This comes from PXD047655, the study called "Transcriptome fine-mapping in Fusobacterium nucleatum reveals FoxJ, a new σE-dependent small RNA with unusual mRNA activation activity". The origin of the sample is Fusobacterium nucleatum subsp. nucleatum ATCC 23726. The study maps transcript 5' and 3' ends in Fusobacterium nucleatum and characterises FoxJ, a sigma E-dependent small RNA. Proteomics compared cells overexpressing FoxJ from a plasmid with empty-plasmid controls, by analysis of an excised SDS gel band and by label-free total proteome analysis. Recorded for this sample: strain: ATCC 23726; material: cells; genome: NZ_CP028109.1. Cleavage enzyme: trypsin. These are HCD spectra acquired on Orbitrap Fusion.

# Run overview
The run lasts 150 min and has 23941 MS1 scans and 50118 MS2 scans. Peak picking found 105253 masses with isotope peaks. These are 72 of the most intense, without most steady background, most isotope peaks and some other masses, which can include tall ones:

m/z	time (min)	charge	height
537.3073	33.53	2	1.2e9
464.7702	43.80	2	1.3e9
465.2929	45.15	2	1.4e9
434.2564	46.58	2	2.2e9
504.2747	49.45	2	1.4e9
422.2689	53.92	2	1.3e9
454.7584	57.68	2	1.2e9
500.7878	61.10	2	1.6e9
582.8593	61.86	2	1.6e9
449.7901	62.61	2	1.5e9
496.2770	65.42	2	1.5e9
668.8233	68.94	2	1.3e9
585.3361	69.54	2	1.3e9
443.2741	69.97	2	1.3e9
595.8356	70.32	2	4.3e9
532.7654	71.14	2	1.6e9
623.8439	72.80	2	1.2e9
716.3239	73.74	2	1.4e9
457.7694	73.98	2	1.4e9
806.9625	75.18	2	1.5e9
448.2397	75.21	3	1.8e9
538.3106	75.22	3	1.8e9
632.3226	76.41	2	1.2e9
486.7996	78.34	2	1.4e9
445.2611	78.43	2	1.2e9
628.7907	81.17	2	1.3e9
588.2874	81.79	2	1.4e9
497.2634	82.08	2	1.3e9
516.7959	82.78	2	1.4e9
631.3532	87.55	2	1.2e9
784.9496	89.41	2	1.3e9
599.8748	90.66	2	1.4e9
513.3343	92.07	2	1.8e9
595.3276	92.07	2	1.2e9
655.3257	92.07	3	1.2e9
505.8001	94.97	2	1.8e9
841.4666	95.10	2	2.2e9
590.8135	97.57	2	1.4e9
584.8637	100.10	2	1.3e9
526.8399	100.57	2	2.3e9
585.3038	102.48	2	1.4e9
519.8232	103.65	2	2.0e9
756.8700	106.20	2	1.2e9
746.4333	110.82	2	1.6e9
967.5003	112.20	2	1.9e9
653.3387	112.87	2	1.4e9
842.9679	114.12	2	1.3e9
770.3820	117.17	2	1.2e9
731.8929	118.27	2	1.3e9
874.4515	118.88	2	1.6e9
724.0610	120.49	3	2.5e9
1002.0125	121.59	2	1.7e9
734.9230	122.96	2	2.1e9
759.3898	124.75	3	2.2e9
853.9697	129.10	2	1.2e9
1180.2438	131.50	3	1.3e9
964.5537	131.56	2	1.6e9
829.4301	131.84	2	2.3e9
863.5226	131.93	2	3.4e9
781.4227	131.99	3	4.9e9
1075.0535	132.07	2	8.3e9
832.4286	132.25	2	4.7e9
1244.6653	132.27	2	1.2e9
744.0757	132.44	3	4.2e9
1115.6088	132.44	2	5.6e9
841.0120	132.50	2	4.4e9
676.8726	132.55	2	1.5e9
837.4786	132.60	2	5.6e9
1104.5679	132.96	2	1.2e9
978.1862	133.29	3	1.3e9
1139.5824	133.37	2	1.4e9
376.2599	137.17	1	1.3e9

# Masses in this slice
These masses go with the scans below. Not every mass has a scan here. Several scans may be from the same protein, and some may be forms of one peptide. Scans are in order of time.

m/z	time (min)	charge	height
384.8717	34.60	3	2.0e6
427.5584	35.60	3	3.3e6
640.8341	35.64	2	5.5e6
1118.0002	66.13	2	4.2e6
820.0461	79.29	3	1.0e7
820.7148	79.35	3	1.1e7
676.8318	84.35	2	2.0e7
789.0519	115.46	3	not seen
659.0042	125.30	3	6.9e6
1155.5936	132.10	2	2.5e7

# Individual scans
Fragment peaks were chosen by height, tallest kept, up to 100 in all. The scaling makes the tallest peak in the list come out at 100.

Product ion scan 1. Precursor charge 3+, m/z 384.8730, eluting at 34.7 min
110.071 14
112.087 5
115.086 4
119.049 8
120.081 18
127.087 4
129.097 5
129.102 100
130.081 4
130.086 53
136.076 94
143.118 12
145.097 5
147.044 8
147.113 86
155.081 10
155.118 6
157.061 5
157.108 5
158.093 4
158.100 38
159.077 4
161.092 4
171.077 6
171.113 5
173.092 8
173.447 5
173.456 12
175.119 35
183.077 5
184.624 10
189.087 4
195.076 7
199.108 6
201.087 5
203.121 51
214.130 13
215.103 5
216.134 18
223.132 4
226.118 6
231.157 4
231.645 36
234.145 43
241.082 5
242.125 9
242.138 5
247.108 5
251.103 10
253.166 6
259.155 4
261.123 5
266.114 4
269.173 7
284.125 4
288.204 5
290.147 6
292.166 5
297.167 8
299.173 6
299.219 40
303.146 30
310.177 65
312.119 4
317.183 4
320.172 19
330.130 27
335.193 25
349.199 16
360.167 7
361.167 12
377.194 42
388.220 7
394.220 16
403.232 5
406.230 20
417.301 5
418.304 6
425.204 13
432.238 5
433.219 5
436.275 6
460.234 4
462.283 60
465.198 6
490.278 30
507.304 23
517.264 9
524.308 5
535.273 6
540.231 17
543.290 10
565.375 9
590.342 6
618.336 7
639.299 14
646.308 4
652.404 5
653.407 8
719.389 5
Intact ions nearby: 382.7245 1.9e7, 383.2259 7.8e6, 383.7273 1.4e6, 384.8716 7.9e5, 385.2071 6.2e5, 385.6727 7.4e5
Sequences that fit:
1. YRGIQEATSK, probability 99%
Matched peaks: 147.113 y1, 234.145 y2, 335.193 y3, 406.230 y4, 535.273 y5, 320.172 b2, 377.194 b3, 490.278 b4, 618.336 b5, 460.234 b8²⁺, 129.102 y1-H2O, 130.086 y1-NH3, 216.134 y2-H2O, 317.183 y3-H2O, 388.220 y4-H2O, 517.264 y5-H2O, 646.308 y6-NH3, 303.146 b2-NH3, 360.167 b3-NH3, 349.199 a3, 462.283 a4, 590.342 a5, 299.173 GIQ internal, 112.087 R-NH3 immonium, 136.076 Y immonium

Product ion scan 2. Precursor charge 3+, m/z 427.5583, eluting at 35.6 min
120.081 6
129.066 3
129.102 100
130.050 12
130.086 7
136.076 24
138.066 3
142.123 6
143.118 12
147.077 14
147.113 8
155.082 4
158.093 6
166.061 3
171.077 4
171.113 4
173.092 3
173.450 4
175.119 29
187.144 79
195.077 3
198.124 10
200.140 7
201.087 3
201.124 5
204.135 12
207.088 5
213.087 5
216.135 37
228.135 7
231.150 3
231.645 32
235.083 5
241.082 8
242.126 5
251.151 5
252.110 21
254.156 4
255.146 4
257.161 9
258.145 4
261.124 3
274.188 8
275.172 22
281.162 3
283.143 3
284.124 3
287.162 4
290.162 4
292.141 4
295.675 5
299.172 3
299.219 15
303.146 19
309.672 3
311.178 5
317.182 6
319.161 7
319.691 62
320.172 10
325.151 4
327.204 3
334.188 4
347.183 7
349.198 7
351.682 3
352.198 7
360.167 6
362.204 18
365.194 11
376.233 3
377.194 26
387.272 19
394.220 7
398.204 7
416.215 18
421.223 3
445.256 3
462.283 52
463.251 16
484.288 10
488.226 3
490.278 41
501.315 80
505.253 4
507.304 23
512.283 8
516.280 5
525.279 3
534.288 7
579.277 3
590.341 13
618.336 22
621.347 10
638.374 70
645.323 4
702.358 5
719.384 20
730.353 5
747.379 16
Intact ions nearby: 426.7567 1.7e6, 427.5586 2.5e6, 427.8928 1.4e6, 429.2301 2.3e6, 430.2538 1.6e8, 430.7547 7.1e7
Against scan 1, this peptide measures about 128.06 Da heavier. Shared peaks include that scan's b2, b3, b4 and b5. Shifted by that mass: that scan's y1 to 275.172 (y2 here), y2 to 362.204 (y3 here), y3 to 463.251 (y4 here), y4 to 534.288 (y5 here).
Sequences that fit:
1. YRGIQEATSKQ, probability 99%
Matched peaks: 147.077 y1, 275.172 y2, 362.204 y3, 463.251 y4, 534.288 y5, 320.172 b2, 377.194 b3, 490.278 b4, 618.336 b5, 309.672 b5²⁺, 747.379 b6, 129.066 y1-H2O, 130.050 y1-NH3, 257.161 y2-H2O, 258.145 y2-NH3, 173.092 y3-NH3²⁺, 516.280 y5-H2O, 645.323 y6-H2O, 303.146 b2-NH3, 360.167 b3-NH3, 730.353 b6-NH3, 349.198 a3, 462.283 a4, 590.341 a5, 719.384 a6, 299.172 GIQ internal, 317.182 TSK internal, 136.076 Y immonium

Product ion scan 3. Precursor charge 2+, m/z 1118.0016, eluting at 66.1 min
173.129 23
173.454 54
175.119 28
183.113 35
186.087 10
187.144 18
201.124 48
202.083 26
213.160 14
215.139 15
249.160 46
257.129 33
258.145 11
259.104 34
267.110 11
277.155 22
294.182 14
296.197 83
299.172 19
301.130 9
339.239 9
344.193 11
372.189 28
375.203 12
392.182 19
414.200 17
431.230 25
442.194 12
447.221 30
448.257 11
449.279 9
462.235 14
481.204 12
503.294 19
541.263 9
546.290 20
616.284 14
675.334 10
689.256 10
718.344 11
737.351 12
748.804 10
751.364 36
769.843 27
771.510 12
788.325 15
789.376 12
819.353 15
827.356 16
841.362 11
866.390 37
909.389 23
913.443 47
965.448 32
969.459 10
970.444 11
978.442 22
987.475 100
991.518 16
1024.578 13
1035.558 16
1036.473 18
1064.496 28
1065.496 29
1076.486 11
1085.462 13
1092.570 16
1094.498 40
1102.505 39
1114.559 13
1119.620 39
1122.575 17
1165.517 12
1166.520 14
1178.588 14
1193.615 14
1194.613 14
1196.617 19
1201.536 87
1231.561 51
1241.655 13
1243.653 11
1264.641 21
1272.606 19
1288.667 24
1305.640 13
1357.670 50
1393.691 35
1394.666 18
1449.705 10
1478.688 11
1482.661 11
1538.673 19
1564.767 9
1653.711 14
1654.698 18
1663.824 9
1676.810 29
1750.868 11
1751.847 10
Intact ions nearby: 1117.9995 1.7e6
Sequences that fit: no reliable match

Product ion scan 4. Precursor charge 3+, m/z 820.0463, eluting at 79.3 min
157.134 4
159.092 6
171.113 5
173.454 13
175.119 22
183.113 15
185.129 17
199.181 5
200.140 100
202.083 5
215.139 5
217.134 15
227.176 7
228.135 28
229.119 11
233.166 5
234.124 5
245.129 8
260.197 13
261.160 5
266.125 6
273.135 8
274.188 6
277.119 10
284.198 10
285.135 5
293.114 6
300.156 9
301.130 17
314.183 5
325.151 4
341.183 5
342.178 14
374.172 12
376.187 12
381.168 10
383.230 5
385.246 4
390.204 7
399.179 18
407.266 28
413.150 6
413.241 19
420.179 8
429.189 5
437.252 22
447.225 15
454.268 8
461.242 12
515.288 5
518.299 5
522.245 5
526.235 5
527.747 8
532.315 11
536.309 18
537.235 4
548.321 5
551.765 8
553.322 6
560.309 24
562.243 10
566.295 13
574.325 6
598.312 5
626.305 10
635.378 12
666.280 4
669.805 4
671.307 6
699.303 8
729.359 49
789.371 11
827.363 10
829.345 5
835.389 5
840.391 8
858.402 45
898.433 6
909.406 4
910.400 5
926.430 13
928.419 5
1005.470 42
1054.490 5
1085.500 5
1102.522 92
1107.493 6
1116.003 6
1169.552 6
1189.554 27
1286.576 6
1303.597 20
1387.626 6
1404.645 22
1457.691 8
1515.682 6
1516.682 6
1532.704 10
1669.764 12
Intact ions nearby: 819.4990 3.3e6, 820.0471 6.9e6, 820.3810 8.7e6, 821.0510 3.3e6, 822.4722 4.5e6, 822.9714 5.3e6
Sequences that fit:
1. NINFHYHQTNSPFEYEYVR, probability 99%
Matched peaks: 175.119 y1, 274.188 y2, 437.252 y3, 566.295 y4, 729.359 y5, 858.402 y6, 1005.470 y7, 1102.522 y8, 551.765 y8²⁺, 1189.554 y9, 1303.597 y10, 1404.645 y11, 1532.704 y12, 1669.764 y13, 835.389 y13²⁺, 1116.003 y17²⁺, 228.135 b2, 342.178 b3, 626.305 b5, 789.371 b6, 926.430 b7, 1054.490 b8, 527.747 b8²⁺, 840.391 y6-H2O, 1085.500 y8-NH3, 1286.576 y10-NH3, 1387.626 y11-NH3, 1515.682 y12-NH3, 1107.493 y17-NH3²⁺, 325.151 b3-NH3, 909.406 b7-NH3, 669.805 b11-H2O²⁺, 200.140 a2, 314.183 a3, 598.312 a5, 898.433 a7, 202.083 NS internal, 217.134 PF-CO internal, 245.129 PF internal, 266.125 HQ internal, 273.135 HY-CO internal, 277.119 FE internal, 285.135 FH internal, 293.114 EY internal, 301.130 HY internal, 374.172 PFE internal, 399.179 NFH internal, 429.189 YHQ internal, 537.235 PFEY internal, 562.243 NFHY internal, 666.280 PFEYE internal, 829.345 PFEYEY internal, 1516.682 y12-NH3 iso1

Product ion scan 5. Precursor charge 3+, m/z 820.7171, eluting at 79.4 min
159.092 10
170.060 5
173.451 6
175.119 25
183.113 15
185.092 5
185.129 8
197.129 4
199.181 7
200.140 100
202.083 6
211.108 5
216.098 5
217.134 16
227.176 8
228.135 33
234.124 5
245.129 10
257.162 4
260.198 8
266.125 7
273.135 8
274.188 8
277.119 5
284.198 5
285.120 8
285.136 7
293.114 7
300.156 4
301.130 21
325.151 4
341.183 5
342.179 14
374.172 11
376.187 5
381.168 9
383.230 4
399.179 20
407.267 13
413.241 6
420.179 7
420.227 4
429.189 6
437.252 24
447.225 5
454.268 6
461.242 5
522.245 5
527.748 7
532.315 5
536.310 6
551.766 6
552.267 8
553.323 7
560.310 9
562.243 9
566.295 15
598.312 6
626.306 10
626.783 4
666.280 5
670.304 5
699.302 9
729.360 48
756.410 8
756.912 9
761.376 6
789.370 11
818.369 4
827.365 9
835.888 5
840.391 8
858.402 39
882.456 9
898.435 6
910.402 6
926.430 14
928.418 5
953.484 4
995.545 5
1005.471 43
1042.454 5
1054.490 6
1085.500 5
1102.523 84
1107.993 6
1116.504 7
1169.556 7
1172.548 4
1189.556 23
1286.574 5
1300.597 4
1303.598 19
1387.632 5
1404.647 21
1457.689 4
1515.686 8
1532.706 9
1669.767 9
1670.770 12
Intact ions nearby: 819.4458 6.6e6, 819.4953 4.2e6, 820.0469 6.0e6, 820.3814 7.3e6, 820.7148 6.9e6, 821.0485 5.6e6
Sequences that fit:
1. NINFHYHQTNSPFEYEYVR via the M+2 peak, probability 99%
Matched peaks: 175.119 y1, 274.188 y2, 437.252 y3, 566.295 y4, 729.360 y5, 858.402 y6, 1005.471 y7, 1102.523 y8, 551.766 y8²⁺, 1189.556 y9, 1303.598 y10, 1404.647 y11, 1532.706 y12, 1669.767 y13, 1172.548 y18²⁺, 228.135 b2, 342.179 b3, 626.306 b5, 789.370 b6, 926.430 b7, 1054.490 b8, 527.748 b8²⁺, 257.162 y2-NH3, 420.227 y3-NH3, 840.391 y6-H2O, 1085.500 y8-NH3, 1286.574 y10-NH3, 1387.632 y11-NH3, 1515.686 y12-NH3, 211.108 b2-NH3, 325.151 b3-NH3, 626.783 b10-NH3²⁺, 200.140 a2, 598.312 a5, 761.376 a6, 898.435 a7, 185.092 SP internal, 202.083 NS internal, 216.098 TN internal, 217.134 PF-CO internal, 245.129 PF internal, 266.125 HQ internal, 273.135 HY-CO internal, 277.119 FE internal, 285.136 FH internal, 293.114 EY internal, 301.130 HY internal, 374.172 PFE internal, 399.179 NFH internal, 429.189 YHQ internal, 562.243 NFHY internal, 666.280 PFEYE internal, 552.267 y8²⁺ iso1, 1670.770 y13 iso1

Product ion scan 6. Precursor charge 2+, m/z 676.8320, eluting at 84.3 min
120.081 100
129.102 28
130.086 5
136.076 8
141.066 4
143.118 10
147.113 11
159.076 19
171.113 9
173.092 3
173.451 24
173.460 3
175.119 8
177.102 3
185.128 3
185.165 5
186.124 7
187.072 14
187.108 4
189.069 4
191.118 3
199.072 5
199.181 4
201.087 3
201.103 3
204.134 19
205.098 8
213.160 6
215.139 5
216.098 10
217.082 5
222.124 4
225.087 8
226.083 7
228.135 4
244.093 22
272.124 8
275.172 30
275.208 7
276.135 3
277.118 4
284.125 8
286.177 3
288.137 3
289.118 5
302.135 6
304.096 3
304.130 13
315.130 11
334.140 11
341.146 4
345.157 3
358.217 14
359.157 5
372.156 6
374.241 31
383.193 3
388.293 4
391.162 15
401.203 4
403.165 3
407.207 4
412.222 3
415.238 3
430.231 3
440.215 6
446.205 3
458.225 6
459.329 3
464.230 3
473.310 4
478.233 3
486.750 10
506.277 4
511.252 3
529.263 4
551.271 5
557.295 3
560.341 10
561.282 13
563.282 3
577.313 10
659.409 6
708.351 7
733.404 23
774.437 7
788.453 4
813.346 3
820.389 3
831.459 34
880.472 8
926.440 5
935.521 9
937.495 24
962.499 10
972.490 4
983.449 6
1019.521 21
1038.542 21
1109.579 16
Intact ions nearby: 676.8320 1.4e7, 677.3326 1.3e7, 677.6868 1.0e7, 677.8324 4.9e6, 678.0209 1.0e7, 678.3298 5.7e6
Sequences that fit:
1. DAFGMGVDSVVAGK, probability 98%
Matched peaks: 147.113 y1, 204.134 y2, 275.172 y3, 374.241 y4, 473.310 y5, 560.341 y6, 774.437 y8, 831.459 y9, 962.499 y10, 1019.521 y11, 187.072 b2, 334.140 b3, 391.162 b4, 129.102 y1-H2O, 130.086 y1-NH3, 186.124 y2-H2O, 187.108 y2-NH3, 159.076 a2, 228.135 VAG internal, 272.124 GVD internal, 276.135 AFG internal, 284.125 VDS-H2O internal, 286.177 SVV internal, 288.137 MGV internal, 302.135 VDS internal, 345.157 GMGV internal, 359.157 GVDS internal, 401.203 VDSV internal, 403.165 MGVD internal, 120.081 F immonium

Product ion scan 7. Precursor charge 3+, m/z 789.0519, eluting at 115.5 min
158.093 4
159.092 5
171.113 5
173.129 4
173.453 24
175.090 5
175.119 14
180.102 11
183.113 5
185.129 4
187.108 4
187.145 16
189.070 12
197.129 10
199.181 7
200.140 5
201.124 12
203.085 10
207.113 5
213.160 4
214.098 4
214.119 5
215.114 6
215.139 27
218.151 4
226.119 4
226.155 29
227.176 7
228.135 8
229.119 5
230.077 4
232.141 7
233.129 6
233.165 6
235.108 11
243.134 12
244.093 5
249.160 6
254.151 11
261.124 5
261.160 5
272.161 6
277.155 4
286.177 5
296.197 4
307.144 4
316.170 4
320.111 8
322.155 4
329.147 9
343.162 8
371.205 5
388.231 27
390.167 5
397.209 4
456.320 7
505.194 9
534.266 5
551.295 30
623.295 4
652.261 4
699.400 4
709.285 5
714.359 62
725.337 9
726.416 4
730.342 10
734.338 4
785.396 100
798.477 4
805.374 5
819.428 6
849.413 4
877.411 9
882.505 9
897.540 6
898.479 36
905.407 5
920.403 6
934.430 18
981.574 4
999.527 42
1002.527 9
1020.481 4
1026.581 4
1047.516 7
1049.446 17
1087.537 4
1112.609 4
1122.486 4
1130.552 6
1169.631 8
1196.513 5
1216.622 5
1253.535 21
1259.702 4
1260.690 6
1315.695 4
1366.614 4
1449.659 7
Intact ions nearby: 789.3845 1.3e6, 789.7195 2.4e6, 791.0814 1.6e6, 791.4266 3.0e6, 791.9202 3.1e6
Sequences that fit:
1. MGMPKPYEDFGLTLAYYGVGR, probability 99%
Matched peaks: 175.119 y1, 232.141 y2, 388.231 y4, 551.295 y5, 714.359 y6, 785.396 y7, 898.479 y8, 999.527 y9, 1112.609 y10, 1169.631 y11, 189.070 b2, 320.111 b3, 805.374 b7, 1049.446 b9, 1196.513 b10, 1253.535 b11, 1366.614 b12, 734.338 b13²⁺, 158.093 y1-NH3, 215.114 y2-NH3, 371.205 y4-NH3, 534.266 y5-NH3, 1449.659 b13-H2O, 725.337 b13-H2O²⁺, 171.113 GL internal, 185.129 LA internal, 187.145 LT-CO internal, 197.129 LT-H2O internal, 207.113 AY-CO internal, 214.119 GVG internal, 215.139 LT internal, 226.155 PK internal, 233.129 PY-CO internal, 235.108 AY internal, 254.151 GLT-H2O internal, 261.124 PY internal, 272.161 GLT internal, 286.177 TLA internal, 390.167 PYE internal, 505.194 PYED internal, 652.261 PYEDF internal, 709.285 PYEDFG internal, 730.342 PKPYED internal

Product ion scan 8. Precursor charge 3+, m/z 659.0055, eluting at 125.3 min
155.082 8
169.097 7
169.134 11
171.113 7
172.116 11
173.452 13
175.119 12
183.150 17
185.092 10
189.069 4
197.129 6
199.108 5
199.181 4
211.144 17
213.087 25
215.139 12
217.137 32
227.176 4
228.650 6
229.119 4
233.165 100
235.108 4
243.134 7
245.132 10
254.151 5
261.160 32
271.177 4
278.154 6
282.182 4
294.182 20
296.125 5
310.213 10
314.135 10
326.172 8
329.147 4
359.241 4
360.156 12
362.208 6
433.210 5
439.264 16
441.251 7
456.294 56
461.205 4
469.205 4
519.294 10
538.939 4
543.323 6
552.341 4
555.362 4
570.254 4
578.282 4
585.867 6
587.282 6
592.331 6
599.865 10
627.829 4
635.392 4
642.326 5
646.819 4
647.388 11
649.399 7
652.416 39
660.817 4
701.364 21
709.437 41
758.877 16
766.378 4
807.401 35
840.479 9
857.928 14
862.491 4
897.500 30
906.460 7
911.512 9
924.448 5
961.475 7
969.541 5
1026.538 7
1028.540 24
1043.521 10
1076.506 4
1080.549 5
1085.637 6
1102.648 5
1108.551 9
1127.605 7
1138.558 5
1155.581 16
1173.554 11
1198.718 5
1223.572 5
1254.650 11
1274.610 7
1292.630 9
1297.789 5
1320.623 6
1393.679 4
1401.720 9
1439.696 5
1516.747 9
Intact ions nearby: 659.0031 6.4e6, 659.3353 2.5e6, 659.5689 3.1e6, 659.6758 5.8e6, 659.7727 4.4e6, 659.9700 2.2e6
Sequences that fit:
1. FITPDFVEDRISNFFK, probability 99%
Matched peaks: 294.182 y2, 441.251 y3, 278.154 y4²⁺, 642.326 y5, 911.512 y7, 1026.538 y8, 1155.581 y9, 1254.650 y10, 627.829 y10²⁺, 1401.720 y11, 701.364 y11²⁺, 1516.747 y12, 758.877 y12²⁺, 807.401 y13²⁺, 857.928 y14²⁺, 261.160 b2, 362.208 b3, 1138.558 y9-NH3, 233.165 a2, 296.125 TPD-H2O internal, 314.135 TPD internal, 360.156 PDF internal, 461.205 TPDF internal

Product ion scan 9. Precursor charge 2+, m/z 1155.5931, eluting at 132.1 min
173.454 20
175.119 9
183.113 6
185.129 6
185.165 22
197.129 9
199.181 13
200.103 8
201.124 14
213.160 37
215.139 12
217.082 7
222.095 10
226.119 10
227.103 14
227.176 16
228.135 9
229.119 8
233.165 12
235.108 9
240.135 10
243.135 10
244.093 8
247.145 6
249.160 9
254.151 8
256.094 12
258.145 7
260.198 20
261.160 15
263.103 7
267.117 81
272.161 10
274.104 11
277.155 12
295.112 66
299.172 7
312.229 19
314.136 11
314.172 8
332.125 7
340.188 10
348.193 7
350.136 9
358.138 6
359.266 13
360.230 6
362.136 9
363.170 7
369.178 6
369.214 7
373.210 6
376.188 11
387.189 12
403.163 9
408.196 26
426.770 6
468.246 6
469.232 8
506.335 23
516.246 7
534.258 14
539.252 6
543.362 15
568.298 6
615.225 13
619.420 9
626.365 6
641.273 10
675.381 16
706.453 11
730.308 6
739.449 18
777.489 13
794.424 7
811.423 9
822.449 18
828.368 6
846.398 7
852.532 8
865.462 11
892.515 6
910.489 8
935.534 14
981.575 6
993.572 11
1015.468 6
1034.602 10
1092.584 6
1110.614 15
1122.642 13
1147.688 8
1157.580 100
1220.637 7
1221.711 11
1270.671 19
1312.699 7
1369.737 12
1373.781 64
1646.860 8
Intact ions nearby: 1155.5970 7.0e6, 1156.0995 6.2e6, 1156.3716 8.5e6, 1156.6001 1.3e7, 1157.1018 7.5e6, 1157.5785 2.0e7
Sequences that fit:
1. MYLFDSALVNYTDASLFVLK, probability 99%
Matched peaks: 260.198 y2, 359.266 y3, 506.335 y4, 619.420 y5, 706.453 y6, 777.489 y7, 892.515 y8, 993.572 y9, 1270.671 y11, 1369.737 y12, 295.112 b2, 408.196 b3, 828.368 b7, 267.117 a2, 254.151 SAL-H2O internal, 256.094 DSA-H2O internal, 272.161 SAL internal, 274.104 DSA internal, 332.125 FDS-H2O internal, 348.193 SLF internal, 350.136 FDS internal, 360.230 LFV internal, 376.188 LFD internal, 387.189 DSAL internal, 539.252 YLFD internal

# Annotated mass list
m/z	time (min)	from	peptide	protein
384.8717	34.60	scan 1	YRGIQEATSK	VacJ-like protein (D5RFX8)
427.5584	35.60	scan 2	YRGIQEATSKQ	VacJ-like protein (D5RFX8)
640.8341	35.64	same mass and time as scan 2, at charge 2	YRGIQEATSKQ	VacJ-like protein (D5RFX8)
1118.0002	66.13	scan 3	unlabelled	-
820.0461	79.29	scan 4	NINFHYHQTNSPFEYEYVR	VacJ-like protein (D5RFX8)
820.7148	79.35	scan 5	NINFHYHQTNSPFEYEYVR via the M+2 peak	VacJ-like protein (D5RFX8)
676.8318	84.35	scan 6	DAFGMGVDSVVAGK	VacJ-like protein (D5RFX8)
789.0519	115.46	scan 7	MGMPKPYEDFGLTLAYYGVGR	VacJ-like protein (D5RFX8)
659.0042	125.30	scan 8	FITPDFVEDRISNFFK	VacJ-like protein (D5RFX8)
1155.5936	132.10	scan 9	MYLFDSALVNYTDASLFVLK	VacJ-like protein (D5RFX8)

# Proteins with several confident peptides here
- Scans 1, 2, 4, 5, 6, 7, 8 and 9: 7 peptides of VacJ-like protein (HMPREF0397_2113, D5RFX8). These scans cover residues 84-99, 144-164, 180-193, 200-219, 226-244 and 250-260 of its 260 residues.